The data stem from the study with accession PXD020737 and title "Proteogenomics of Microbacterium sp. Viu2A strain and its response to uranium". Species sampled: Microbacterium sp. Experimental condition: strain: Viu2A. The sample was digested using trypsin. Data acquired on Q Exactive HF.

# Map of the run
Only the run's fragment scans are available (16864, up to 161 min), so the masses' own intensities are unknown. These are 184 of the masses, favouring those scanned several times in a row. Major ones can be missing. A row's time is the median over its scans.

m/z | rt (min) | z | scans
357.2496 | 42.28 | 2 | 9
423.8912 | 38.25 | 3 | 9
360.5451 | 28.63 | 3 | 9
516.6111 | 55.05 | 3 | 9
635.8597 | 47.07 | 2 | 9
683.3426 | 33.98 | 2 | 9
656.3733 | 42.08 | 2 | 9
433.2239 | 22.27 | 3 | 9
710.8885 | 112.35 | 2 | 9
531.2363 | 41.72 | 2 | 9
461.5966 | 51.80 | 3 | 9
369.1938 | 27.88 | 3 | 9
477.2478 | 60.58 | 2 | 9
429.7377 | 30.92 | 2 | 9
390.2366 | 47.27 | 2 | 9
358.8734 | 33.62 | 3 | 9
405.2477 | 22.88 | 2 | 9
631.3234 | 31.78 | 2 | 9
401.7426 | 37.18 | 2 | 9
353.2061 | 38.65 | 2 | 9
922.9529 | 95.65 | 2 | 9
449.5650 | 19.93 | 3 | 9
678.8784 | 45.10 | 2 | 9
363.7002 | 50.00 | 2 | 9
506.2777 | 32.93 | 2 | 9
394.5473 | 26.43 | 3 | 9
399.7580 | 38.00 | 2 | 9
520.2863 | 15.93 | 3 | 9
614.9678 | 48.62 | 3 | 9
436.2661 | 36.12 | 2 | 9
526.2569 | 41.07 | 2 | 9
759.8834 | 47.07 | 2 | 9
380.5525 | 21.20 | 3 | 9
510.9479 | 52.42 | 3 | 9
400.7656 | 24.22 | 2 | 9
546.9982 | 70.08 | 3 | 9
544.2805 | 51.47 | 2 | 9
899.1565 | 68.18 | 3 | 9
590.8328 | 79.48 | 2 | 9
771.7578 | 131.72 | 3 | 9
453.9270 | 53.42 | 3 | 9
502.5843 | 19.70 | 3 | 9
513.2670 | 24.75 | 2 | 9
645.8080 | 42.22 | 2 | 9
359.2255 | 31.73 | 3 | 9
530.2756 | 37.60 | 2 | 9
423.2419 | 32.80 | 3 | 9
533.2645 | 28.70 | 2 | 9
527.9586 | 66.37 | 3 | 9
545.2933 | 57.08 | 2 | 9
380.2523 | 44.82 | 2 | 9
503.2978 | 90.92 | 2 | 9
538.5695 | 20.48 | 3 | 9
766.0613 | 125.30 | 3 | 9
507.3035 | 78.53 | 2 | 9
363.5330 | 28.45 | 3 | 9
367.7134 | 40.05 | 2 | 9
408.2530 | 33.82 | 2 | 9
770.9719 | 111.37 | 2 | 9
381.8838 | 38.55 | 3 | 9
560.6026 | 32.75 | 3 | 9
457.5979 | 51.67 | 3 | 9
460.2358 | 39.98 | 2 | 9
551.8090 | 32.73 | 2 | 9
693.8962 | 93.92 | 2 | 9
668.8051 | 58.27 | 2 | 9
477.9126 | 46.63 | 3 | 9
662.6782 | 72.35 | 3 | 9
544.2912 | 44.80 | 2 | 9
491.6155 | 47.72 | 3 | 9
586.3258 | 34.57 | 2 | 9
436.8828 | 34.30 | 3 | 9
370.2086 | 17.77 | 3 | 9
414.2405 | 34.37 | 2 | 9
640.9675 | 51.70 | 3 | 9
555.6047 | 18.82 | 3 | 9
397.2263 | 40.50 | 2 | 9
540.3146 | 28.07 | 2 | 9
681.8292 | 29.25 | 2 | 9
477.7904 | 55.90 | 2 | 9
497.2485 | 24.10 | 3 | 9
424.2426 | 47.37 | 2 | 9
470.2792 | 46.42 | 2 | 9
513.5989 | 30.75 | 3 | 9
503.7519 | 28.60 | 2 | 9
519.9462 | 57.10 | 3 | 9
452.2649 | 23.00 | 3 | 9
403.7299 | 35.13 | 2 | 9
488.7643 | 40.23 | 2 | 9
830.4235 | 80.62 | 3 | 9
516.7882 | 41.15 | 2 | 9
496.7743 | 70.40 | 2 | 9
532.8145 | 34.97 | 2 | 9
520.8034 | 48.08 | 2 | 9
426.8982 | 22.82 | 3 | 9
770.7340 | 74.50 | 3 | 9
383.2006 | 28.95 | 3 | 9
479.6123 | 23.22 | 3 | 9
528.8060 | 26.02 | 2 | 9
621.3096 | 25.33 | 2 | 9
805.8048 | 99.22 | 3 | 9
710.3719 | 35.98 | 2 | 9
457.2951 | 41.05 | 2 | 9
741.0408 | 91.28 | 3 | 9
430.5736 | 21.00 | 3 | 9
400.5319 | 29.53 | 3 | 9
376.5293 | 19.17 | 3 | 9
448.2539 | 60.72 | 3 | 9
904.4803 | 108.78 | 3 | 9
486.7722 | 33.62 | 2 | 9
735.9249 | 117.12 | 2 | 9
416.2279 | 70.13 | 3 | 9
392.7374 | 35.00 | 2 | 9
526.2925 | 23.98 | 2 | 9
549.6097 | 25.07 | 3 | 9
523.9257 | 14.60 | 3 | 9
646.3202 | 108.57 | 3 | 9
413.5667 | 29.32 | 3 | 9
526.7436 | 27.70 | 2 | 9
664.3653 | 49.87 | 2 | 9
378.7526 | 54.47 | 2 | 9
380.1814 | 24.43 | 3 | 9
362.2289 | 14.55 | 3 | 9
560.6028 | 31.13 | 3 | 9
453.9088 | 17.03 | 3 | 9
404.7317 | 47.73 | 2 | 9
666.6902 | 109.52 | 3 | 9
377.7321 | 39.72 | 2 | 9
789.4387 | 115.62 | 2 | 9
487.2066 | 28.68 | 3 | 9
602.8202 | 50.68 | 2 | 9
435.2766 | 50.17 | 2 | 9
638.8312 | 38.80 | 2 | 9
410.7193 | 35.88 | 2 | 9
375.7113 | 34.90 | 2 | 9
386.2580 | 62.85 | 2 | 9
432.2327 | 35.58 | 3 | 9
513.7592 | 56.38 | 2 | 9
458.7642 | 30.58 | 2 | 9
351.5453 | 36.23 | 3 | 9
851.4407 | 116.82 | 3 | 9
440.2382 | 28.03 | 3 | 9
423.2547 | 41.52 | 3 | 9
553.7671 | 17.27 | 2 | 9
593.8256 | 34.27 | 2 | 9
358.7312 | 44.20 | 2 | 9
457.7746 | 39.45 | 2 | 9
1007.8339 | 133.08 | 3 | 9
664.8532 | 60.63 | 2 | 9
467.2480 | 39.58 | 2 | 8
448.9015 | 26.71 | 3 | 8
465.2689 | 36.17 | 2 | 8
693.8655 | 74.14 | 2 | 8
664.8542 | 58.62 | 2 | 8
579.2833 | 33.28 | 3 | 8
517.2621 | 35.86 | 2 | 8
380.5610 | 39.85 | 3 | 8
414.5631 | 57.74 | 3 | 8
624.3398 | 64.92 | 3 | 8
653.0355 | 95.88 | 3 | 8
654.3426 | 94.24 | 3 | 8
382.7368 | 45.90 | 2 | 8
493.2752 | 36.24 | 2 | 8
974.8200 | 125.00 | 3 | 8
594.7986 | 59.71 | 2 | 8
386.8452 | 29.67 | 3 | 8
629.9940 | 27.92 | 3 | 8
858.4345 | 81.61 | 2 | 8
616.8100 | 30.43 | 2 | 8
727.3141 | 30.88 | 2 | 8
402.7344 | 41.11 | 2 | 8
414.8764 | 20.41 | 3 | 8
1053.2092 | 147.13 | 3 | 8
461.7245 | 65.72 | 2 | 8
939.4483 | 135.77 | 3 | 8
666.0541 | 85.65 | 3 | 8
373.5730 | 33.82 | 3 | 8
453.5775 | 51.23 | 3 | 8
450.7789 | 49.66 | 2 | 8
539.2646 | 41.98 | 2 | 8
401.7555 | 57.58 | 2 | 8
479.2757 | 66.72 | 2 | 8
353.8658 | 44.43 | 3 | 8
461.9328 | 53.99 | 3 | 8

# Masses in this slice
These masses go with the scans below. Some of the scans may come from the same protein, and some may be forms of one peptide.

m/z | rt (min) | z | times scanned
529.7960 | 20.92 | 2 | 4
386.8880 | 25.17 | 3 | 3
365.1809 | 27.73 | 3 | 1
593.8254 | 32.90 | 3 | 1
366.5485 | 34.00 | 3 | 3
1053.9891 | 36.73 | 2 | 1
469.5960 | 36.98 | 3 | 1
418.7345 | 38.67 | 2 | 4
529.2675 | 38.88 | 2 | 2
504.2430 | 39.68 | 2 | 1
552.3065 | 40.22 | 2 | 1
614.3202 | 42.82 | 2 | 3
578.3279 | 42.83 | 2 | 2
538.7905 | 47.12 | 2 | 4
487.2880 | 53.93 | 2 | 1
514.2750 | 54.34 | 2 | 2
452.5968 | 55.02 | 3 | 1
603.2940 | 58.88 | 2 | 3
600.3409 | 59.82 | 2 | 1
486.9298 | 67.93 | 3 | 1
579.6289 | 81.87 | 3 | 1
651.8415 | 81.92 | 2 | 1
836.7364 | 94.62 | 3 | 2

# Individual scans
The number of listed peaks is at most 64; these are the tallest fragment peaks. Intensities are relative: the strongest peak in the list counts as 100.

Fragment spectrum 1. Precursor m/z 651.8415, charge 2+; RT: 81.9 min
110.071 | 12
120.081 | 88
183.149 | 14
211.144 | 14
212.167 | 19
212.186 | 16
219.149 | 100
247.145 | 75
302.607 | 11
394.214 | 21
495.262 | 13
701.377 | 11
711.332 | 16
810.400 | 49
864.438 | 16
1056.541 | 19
Peptide call: FVFVVTDGGYAK [90%]
Annotation: 120.081 = imm F; 219.149 = a(2); 247.145 = b(2); 394.214 = b(3); 495.262 = y(5); 711.332 = y(7); 810.400 = y(8); 1056.541 = y(10)

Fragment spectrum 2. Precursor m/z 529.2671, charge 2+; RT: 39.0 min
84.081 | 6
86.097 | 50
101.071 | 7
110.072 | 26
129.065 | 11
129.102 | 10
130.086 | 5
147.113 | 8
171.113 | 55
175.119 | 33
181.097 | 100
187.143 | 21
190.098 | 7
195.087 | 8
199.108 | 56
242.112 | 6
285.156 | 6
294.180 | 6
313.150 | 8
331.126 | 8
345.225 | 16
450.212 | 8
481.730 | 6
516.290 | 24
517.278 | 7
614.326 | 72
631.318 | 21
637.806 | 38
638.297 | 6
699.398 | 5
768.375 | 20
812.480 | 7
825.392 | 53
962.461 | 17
Peptide call: GASDIPGDGIR [99%]
Annotation: 86.097 = imm L/I; 101.071 = a(2); 129.065 = b(2); 175.119 = y(1); 331.126 = b(4); 345.225 = y(3); 517.278 = y(5); 614.326 = y(6)

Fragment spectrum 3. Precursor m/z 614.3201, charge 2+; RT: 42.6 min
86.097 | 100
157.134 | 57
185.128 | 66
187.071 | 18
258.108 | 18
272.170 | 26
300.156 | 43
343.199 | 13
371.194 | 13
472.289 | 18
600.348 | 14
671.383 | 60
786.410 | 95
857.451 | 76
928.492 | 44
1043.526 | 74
Peptide call: LADAADAQSLPR [99%]
Annotation: 86.097 = imm L/I; 157.134 = a(2); 185.128 = b(2); 187.071 = internal-AD; 258.108 = internal-ADA; 272.170 = y(2); 300.156 = b(3); 343.199 = a(4); 371.194 = b(4); 472.289 = y(4); 600.348 = y(5); 671.383 = y(6); 786.410 = y(7); 857.451 = y(8); 928.492 = y(9); 1043.526 = y(10)

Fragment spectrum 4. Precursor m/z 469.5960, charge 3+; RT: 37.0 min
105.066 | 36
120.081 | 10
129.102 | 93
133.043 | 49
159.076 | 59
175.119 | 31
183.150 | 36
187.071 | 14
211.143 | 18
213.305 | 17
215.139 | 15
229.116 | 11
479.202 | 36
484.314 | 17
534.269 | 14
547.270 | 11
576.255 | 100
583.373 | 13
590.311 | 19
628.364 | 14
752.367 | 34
Peptide call: unidentified

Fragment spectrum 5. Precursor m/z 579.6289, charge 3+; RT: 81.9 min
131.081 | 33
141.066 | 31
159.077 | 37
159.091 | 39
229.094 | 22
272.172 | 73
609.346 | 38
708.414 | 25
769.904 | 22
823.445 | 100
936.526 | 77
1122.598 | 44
Peptide call: GTENGGVWLDVSHLPR [90%]
Annotation: 131.081 = a(2); 141.066 = b(2)-H2O; 159.077 = b(2); 159.091 = imm W; 229.094 = internal-NGG; 272.172 = y(2); 609.346 = y(5); 708.414 = y(6); 823.445 = y(7); 936.526 = y(8); 1122.598 = y(9)

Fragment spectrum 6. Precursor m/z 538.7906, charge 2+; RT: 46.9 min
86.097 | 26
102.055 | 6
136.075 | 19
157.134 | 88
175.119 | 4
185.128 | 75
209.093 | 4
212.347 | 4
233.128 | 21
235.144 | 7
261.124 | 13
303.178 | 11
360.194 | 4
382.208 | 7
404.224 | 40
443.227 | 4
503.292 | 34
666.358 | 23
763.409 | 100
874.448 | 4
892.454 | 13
Peptide call: ALEPYVTAGR [99%]
Annotation: 86.097 = imm L/I; 102.055 = imm E; 136.075 = imm Y; 157.134 = a(2); 175.119 = y(1); 185.128 = b(2); 233.128 = internal-PY-CO; 261.124 = internal-PY; 303.178 = y(3); 360.194 = internal-PYV; 382.208 = y(7)++; 404.224 = y(4); 503.292 = y(5); 666.358 = y(6); 763.409 = y(7); 874.448 = y(8)-H2O; 892.454 = y(8)

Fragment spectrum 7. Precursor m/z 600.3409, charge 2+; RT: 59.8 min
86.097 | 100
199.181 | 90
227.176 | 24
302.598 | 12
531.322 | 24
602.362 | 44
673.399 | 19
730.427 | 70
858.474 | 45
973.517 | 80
Peptide call: LLDQGAAGLVSR [99%]
Annotation: 86.097 = imm L/I; 199.181 = a(2); 227.176 = b(2); 531.322 = y(5); 602.362 = y(6); 673.399 = y(7); 730.427 = y(8); 858.474 = y(9); 973.517 = y(10)

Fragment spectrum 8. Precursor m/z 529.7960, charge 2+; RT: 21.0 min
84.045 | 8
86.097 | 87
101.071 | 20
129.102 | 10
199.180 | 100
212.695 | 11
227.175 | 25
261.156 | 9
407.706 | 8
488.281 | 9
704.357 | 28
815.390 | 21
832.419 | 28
Peptide call: LIQSEVQNK [99%]
Annotation: 84.045 = imm E-H2O; 86.097 = imm L/I; 101.071 = imm Q; 129.102 = y(1)-H2O; 199.180 = a(2); 227.175 = b(2); 261.156 = y(2); 407.706 = y(7)-H2O++; 488.281 = y(4); 704.357 = y(6); 815.390 = y(7)-NH3; 832.419 = y(7)

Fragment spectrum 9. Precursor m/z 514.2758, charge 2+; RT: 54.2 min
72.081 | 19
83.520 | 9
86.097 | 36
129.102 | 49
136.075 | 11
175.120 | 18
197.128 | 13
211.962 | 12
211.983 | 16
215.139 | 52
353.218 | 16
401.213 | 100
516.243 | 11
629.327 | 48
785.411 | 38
Peptide call: EIGVLDPER [99%]
Annotation: 72.081 = imm V; 86.097 = imm L/I; 175.120 = y(1); 215.139 = a(2); 401.213 = y(3); 516.243 = y(4); 629.327 = y(5); 785.411 = y(7)

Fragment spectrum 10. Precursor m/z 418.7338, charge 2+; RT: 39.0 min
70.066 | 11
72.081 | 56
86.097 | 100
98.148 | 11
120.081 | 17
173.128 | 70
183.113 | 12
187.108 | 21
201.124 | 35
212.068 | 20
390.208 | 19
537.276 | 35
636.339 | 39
Peptide call: VTVFGSAR [90%]
Annotation: 72.081 = imm V; 120.081 = imm F; 173.128 = a(2); 183.113 = b(2)-H2O; 201.124 = b(2); 390.208 = y(4); 537.276 = y(5); 636.339 = y(6)

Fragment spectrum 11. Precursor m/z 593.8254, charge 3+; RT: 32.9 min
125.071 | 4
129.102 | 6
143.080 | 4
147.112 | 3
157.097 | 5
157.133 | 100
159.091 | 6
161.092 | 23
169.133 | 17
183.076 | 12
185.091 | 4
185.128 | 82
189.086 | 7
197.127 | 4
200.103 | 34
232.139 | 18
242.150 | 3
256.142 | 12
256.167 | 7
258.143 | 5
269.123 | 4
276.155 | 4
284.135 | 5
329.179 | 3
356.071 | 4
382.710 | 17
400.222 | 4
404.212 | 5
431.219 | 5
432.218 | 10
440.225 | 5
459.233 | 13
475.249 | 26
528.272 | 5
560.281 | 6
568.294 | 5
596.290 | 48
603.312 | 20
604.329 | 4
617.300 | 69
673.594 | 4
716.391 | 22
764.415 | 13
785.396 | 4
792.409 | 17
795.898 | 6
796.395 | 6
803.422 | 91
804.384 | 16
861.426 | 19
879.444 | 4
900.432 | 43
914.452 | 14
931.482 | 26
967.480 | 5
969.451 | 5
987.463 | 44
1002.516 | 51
Peptide call: unidentified
Seems to contain ions of: TSGGRHPVSPWGQAEGR, charge 3, m/z 593.63; its peaks: 189.086 = b(2); 232.139 = y(2); 432.218 = y(4); 459.233 = b(5); 560.281 = y(5); 596.290 = b(6); 617.300 = y(6); 792.409 = b(8); 879.444 = b(9); 900.432 = y(8); 987.463 = y(9)

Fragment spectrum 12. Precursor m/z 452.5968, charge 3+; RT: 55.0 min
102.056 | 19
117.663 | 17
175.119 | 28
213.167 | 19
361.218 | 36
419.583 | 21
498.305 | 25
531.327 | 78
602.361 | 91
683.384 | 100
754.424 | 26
Peptide call: RLLDQGAAGLVSR [99%]
Annotation: 175.119 = y(1); 361.218 = y(3); 498.305 = b(4); 531.327 = y(5); 602.361 = y(6); 683.384 = b(6); 754.424 = b(7)

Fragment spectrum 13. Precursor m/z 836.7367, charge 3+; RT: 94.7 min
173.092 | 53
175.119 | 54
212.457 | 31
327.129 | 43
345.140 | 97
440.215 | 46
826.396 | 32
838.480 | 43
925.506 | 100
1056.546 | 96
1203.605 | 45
Peptide call: TAGDLVEATSDTGSFMSFSSTLKR [90%]
Annotation: 173.092 = b(2); 175.119 = y(1); 327.129 = b(4)-H2O; 345.140 = b(4); 440.215 = b(5)-H2O; 838.480 = y(7); 925.506 = y(8); 1056.546 = y(9); 1203.605 = y(10)

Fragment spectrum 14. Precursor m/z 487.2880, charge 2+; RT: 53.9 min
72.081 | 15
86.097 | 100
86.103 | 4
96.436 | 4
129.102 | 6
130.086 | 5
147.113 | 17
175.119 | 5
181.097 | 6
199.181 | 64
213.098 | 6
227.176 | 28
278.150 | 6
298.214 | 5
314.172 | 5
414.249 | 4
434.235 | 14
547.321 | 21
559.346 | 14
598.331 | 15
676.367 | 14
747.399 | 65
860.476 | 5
Peptide call: LLAEITGTR [99%]
Annotation: 86.097 = imm L/I; 175.119 = y(1); 199.181 = a(2); 227.176 = b(2); 298.214 = b(3); 314.172 = internal-LAE; 434.235 = y(4); 547.321 = y(5); 676.367 = y(6); 747.399 = y(7); 860.476 = y(8)

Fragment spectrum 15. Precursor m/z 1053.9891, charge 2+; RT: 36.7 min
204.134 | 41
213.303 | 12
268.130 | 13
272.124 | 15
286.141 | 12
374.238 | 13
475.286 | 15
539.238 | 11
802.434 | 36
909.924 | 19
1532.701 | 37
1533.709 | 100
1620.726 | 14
Peptide call: STTPTSPSTNDDTPETTAVGK [90%]
Annotation: 204.134 = y(2); 268.130 = internal-PTS-H2O; 272.124 = b(3)-H2O; 286.141 = internal-PTS; 374.238 = y(4); 475.286 = y(5); 802.434 = y(8); 1532.701 = y(15)

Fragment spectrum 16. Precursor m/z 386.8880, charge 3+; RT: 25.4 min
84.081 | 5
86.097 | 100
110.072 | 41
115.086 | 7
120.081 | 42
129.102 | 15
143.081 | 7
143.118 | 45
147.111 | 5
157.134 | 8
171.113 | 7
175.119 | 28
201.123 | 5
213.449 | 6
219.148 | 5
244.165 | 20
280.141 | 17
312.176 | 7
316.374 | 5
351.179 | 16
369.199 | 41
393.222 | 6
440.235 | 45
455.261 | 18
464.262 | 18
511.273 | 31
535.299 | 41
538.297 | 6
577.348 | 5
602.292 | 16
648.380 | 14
Peptide call: AAHALALAAGHR [99%]
Annotation: 86.097 = imm L/I; 110.072 = imm H; 115.086 = a(2); 143.081 = b(2); 175.119 = y(1); 280.141 = b(3); 312.176 = y(2); 351.179 = b(4); 369.199 = y(3); 393.222 = internal-AHAL; 440.235 = y(4); 464.262 = b(5); 511.273 = y(5); 535.299 = b(6); 648.380 = b(7)

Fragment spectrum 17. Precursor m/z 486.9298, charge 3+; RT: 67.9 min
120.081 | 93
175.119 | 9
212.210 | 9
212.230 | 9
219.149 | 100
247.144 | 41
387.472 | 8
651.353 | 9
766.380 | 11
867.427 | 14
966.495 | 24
Against scan 1, the neutral mass is about 156.10 Da heavier. Shared peaks include that scan's b(2). Moved by the same mass: that scan's y(5) to 651.353 (y(6) here), y(7) to 867.427 (y(8) here), y(8) to 966.495 (y(9) here).
Peptide call: FVFVVTDGGYAKR [99%]
Annotation: 120.081 = imm F; 175.119 = y(1); 219.149 = a(2); 247.144 = b(2); 651.353 = y(6); 766.380 = y(7); 867.427 = y(8); 966.495 = y(9)

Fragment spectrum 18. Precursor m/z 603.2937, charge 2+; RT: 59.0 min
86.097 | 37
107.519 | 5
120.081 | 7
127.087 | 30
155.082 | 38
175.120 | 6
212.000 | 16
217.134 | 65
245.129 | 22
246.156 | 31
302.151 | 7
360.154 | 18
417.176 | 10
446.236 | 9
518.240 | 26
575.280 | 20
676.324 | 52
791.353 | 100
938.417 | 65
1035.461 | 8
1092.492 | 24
Peptide call: IGPFDTEAEAR [99%]
Annotation: 86.097 = imm L/I; 120.081 = imm F; 127.087 = internal-GP-CO; 155.082 = internal-GP; 175.120 = y(1); 217.134 = internal-PF-CO; 245.129 = internal-PF; 246.156 = y(2); 302.151 = internal-GPF; 360.154 = internal-PFD; 417.176 = internal-GPFD; 446.236 = y(4); 518.240 = y(9)++; 575.280 = y(5); 676.324 = y(6); 791.353 = y(7); 938.417 = y(8); 1035.461 = y(9); 1092.492 = y(10)

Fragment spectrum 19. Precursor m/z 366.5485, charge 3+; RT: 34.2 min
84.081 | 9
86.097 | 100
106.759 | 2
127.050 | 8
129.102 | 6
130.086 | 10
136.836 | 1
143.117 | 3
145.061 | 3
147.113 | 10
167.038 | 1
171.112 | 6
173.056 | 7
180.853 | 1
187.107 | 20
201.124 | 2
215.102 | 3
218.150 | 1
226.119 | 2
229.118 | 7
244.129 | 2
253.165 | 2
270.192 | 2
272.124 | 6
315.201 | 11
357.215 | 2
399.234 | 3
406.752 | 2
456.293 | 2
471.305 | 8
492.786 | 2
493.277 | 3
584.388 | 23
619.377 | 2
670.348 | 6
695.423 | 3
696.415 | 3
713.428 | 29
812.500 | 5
Peptide call: LGDVELRPAK [99%]
Annotation: 84.081 = imm K-NH3; 86.097 = imm L/I; 129.102 = y(1)-H2O; 130.086 = y(1)-NH3; 143.117 = a(2); 145.061 = internal-GD-CO; 147.113 = y(1); 171.112 = b(2); 173.056 = internal-GD; 187.107 = internal-DV-CO; 201.124 = y(2)-NH3; 215.102 = internal-DV; 218.150 = y(2); 229.118 = internal-VE; 270.192 = internal-LR; 272.124 = internal-GDV; 315.201 = y(3); 357.215 = y(6)++; 399.234 = internal-ELR; 406.752 = y(7)++; 471.305 = y(4); 492.786 = y(9)++; 584.388 = y(5); 695.423 = y(6)-H2O; 696.415 = y(6)-NH3; 713.428 = y(6); 812.500 = y(7)

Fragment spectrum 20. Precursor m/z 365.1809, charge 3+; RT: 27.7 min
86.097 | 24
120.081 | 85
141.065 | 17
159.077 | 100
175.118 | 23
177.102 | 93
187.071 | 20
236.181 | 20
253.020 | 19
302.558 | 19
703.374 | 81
Peptide call: DAGFGDEVKR [90%]
Annotation: 120.081 = imm F; 159.077 = a(2); 175.118 = y(1); 187.071 = b(2); 703.374 = y(6)

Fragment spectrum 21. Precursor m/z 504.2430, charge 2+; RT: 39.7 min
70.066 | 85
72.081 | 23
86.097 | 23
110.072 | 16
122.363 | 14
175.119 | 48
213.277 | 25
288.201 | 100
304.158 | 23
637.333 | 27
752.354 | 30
Peptide call: ASPDYADIR [99%]
Annotation: 70.066 = imm P; 86.097 = imm L/I; 175.119 = y(1); 288.201 = y(2); 637.333 = y(5); 752.354 = y(6)

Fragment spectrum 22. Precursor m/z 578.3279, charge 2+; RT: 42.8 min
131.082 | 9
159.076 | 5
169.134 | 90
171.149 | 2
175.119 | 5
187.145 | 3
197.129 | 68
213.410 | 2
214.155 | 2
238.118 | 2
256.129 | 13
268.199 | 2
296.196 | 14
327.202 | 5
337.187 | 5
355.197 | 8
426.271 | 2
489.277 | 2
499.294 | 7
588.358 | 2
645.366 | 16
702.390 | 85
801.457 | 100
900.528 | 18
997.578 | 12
Peptide call: SAPVVGGVNVTR [99%]
Annotation: 131.082 = a(2); 159.076 = b(2); 169.134 = internal-PV-CO; 175.119 = y(1); 197.129 = internal-PV; 238.118 = b(3)-H2O; 256.129 = b(3); 296.196 = internal-PVV; 327.202 = a(4); 337.187 = b(4)-H2O; 355.197 = b(4); 489.277 = y(4); 499.294 = y(10)++; 645.366 = y(6); 702.390 = y(7); 801.457 = y(8); 900.528 = y(9); 997.578 = y(10)

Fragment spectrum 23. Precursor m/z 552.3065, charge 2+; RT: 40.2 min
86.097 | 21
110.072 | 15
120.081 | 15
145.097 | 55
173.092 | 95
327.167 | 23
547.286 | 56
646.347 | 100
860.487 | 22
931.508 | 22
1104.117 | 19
Peptide call: TAATIVSGEVR [90%]
Annotation: 86.097 = imm L/I; 145.097 = a(2); 173.092 = b(2); 327.167 = b(4)-H2O; 547.286 = y(5); 646.347 = y(6); 860.487 = y(8); 931.508 = y(9)

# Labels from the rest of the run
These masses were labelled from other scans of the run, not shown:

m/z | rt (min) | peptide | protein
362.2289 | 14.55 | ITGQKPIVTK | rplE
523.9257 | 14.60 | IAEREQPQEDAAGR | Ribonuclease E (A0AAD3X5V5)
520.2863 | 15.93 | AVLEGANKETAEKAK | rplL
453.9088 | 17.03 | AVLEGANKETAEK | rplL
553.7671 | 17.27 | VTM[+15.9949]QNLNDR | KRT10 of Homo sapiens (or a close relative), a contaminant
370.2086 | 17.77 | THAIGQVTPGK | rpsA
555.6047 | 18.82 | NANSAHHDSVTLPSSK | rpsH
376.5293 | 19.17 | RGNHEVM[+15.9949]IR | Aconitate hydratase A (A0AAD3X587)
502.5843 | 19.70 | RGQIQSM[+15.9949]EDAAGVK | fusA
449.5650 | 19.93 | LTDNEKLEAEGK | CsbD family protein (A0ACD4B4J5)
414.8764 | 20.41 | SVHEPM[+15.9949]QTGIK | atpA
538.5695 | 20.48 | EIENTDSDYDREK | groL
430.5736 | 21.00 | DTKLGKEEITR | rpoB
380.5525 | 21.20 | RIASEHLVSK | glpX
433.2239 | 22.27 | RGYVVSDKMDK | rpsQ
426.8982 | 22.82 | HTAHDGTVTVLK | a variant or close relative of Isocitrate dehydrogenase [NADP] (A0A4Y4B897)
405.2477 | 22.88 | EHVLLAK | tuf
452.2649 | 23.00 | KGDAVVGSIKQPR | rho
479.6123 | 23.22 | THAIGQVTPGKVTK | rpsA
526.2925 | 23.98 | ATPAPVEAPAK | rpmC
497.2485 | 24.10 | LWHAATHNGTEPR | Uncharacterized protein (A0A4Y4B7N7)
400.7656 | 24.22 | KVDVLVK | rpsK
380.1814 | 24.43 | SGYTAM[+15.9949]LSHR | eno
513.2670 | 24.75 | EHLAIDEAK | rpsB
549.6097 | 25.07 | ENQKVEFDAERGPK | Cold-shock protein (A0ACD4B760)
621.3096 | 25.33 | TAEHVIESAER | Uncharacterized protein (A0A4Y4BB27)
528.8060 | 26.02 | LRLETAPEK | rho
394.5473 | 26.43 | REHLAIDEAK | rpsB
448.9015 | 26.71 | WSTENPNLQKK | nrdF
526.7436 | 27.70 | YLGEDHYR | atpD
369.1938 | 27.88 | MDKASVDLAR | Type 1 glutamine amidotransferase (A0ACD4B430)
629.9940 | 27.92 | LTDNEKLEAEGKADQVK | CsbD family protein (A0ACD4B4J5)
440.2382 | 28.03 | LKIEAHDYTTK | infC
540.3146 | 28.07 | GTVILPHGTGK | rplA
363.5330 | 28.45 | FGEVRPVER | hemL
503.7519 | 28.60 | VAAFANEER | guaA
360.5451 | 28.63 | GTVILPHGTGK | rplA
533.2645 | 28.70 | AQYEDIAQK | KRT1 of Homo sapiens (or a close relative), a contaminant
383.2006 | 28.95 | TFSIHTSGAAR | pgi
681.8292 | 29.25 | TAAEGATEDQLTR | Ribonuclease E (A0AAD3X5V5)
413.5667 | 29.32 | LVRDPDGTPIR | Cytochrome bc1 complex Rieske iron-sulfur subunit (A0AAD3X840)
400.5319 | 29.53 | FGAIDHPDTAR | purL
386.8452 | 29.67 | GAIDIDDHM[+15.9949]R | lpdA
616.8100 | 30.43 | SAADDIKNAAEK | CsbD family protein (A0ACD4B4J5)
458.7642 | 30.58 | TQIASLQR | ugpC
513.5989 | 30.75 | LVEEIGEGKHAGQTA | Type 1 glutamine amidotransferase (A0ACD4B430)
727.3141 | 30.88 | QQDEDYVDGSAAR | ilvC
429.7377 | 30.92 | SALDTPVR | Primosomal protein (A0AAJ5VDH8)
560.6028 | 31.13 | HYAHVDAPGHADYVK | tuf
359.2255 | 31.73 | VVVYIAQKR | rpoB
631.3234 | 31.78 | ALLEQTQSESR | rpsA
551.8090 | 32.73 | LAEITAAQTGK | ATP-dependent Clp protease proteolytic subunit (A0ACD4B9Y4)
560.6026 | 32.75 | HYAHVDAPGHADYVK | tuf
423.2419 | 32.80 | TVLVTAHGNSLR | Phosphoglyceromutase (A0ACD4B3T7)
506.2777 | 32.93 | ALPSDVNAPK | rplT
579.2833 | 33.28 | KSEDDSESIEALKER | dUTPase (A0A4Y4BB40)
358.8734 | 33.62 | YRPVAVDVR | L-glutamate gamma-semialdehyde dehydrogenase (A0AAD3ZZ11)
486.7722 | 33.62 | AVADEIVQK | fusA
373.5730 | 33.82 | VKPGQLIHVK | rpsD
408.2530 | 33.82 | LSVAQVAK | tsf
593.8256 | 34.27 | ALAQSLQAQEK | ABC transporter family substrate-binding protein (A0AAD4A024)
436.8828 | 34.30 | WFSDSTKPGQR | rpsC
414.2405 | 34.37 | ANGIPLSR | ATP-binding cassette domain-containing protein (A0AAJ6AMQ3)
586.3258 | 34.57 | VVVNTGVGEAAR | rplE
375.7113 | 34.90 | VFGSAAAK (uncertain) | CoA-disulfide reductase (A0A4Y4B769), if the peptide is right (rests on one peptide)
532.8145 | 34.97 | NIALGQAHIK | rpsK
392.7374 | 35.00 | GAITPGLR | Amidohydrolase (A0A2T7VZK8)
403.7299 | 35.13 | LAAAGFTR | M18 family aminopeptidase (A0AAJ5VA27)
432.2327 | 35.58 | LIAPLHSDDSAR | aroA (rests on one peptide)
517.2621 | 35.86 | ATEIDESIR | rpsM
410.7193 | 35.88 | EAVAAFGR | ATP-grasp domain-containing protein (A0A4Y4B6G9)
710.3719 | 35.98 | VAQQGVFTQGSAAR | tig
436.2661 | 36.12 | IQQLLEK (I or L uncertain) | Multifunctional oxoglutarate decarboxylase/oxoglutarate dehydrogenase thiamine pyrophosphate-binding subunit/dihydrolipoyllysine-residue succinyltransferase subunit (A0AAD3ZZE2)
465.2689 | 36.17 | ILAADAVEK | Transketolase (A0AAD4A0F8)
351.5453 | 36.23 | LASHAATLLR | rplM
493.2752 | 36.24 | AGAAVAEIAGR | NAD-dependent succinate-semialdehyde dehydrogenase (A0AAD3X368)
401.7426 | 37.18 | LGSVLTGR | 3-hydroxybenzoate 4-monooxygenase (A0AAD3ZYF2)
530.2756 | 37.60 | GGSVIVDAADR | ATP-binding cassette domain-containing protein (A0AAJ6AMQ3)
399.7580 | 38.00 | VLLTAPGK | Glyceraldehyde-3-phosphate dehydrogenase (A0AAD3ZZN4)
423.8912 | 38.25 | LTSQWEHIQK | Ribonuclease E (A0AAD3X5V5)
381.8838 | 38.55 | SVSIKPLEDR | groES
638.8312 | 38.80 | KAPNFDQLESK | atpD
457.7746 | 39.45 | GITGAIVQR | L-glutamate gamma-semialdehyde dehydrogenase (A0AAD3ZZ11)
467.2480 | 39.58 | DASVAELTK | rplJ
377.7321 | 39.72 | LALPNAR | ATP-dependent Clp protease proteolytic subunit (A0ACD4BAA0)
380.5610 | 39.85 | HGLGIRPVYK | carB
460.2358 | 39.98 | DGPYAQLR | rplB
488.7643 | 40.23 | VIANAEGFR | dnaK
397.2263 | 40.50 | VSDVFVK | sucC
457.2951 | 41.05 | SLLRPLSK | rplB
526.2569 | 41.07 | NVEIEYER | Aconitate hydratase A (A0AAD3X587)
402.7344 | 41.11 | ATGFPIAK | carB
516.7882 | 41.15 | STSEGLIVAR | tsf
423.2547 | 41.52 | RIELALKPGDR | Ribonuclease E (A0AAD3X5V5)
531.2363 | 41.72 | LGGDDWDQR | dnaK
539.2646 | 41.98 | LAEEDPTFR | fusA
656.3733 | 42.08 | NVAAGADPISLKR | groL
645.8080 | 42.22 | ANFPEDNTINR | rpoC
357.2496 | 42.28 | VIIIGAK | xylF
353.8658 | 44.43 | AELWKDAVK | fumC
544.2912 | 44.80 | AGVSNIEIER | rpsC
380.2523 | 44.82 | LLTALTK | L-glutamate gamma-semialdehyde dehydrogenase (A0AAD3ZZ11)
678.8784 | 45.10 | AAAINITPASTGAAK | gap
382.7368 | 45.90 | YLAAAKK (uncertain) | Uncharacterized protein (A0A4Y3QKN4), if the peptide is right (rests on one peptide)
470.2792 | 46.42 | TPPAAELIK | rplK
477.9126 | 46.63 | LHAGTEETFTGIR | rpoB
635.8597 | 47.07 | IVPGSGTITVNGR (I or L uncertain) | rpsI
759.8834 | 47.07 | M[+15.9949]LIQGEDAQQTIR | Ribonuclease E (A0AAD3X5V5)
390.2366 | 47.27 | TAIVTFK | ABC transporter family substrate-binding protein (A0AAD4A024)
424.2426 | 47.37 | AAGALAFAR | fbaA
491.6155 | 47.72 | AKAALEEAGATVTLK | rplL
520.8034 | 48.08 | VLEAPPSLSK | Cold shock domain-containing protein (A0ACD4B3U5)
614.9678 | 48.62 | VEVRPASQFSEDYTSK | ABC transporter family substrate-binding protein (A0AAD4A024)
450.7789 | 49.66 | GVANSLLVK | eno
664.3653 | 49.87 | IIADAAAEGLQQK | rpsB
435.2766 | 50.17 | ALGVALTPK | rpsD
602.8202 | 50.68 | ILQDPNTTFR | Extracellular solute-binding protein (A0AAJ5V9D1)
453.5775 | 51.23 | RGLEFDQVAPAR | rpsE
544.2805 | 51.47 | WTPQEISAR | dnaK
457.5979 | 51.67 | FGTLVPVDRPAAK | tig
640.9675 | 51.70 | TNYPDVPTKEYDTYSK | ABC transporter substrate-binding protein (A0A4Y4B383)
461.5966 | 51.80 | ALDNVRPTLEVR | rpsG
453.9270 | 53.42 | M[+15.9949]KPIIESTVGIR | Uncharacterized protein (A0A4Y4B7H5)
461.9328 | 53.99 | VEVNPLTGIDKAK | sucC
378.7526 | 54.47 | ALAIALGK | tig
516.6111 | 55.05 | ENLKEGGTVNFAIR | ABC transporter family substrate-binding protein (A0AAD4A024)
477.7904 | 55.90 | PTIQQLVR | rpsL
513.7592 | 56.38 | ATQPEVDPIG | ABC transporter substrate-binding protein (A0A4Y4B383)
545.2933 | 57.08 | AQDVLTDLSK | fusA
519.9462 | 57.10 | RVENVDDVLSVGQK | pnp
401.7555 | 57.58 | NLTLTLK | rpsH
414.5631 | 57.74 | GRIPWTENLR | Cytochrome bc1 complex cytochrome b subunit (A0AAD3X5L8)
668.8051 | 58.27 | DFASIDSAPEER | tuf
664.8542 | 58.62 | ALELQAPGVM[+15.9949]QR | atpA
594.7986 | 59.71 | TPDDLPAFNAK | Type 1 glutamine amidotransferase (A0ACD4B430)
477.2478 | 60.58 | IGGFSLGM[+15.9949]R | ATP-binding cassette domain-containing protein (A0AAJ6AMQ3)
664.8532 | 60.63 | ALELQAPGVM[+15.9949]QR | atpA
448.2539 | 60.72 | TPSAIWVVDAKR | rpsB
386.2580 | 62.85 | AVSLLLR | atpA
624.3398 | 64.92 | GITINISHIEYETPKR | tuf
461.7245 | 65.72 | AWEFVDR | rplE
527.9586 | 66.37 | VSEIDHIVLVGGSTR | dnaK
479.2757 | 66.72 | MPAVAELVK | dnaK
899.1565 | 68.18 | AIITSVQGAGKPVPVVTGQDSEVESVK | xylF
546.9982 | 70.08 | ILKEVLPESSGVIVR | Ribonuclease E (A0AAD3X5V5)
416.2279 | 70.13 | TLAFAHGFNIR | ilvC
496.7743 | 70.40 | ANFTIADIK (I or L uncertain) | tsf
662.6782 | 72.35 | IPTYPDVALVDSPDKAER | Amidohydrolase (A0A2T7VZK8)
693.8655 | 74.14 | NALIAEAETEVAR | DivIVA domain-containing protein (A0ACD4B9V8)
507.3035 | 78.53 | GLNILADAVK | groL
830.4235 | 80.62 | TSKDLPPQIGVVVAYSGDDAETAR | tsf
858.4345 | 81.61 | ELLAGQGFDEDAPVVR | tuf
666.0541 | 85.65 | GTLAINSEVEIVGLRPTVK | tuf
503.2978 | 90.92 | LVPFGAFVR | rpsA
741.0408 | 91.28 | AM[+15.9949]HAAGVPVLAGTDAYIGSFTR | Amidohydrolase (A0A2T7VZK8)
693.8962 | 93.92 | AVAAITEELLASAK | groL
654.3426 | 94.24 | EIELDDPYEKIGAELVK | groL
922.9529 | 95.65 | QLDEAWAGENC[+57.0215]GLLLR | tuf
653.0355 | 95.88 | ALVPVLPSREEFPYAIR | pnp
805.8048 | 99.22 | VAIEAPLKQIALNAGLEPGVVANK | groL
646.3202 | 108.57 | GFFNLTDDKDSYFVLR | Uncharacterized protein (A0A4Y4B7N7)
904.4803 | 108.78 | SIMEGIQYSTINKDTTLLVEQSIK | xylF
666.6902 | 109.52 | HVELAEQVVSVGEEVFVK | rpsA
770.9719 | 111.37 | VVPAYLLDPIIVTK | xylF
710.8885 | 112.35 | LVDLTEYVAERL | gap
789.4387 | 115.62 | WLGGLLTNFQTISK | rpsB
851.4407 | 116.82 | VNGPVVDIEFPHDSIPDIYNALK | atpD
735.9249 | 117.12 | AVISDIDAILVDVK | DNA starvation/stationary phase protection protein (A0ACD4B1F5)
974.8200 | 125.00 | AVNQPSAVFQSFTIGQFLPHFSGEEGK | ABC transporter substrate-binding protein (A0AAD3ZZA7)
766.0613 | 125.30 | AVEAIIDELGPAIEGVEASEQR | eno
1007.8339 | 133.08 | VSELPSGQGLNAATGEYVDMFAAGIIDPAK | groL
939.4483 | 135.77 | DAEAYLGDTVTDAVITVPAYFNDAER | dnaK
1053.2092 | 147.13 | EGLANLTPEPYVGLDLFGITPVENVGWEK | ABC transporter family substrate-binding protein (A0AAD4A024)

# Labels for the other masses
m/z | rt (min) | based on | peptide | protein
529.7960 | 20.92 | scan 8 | LIQSEVQNK | AAA domain-containing protein (A0AAD3ZYJ2)
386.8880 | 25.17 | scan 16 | AAHALALAAGHR | mmsB
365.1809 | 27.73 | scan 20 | DAGFGDEVKR | gatA
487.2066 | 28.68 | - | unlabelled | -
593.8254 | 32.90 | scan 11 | unlabelled | -
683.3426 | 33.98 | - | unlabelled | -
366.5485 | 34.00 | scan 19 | LGDVELRPAK | grpE
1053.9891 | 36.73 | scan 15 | STTPTSPSTNDDTPETTAVGK | DUF3043 domain-containing protein (A0ACD4BAV9)
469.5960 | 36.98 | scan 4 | unlabelled | -
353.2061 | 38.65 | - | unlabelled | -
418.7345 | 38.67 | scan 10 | VTVFGSAR | TIGR00730 family Rossman fold protein (A0AAJ5V9K5)
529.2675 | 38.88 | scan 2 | GASDIPGDGIR | Uncharacterized protein (A0AAD3X105)
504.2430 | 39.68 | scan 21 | ASPDYADIR | Dihydrolipoamide acetyltransferase component of pyruvate dehydrogenase complex (A0A4Y4B106)
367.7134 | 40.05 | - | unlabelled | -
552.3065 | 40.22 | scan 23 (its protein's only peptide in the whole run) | TAATIVSGEVR | Amidohydrolase family protein (A0AAJ6AQK0) (rests on one peptide)
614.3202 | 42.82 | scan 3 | LADAADAQSLPR | Histidinol-phosphatase (A0AAD3ZZW1)
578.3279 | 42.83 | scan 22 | SAPVVGGVNVTR | infB
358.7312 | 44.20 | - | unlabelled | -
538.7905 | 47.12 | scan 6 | ALEPYVTAGR | Lsr2 family protein (A0AAD3ZZ37)
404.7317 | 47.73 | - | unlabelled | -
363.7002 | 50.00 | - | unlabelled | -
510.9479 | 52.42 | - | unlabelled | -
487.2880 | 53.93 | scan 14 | LLAEITGTR | Sugar ABC transporter permease (A0A4Y4B4E5)
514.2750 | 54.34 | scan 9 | EIGVLDPER | aspA
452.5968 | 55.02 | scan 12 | RLLDQGAAGLVSR | hemC1
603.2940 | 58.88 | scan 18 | IGPFDTEAEAR | SPOR domain-containing protein (A0ACD4BAZ1)
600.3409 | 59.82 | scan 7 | LLDQGAAGLVSR | hemC1
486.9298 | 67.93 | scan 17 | FVFVVTDGGYAKR | gyrA
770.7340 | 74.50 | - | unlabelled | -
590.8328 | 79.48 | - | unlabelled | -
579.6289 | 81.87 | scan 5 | GTENGGVWLDVSHLPR | FAD-binding protein (A0ACD4B7N3)
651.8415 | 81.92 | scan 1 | FVFVVTDGGYAK | gyrA
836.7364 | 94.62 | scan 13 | TAGDLVEATSDTGSFMSFSSTLKR | aspA
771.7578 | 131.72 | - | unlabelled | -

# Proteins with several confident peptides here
- Scans 1 and 17: 2 peptides of DNA gyrase subunit A (gyrA, A0ACD4B600, Microbacterium maritypicum). These scans cover residues 724-736 of its 851 residues.
- Scans 7 and 12: 2 peptides of Porphobilinogen deaminase (hemC1, A0A4Y4B9M8, Microbacterium maritypicum). These scans cover residues 315-327 of its 331 residues.
- Scans 9 and 13: 2 peptides of Aspartate ammonia-lyase (aspA, A0A4Y4B858, Microbacterium maritypicum). These scans cover residues 68-76 and 266-289 of its 486 residues.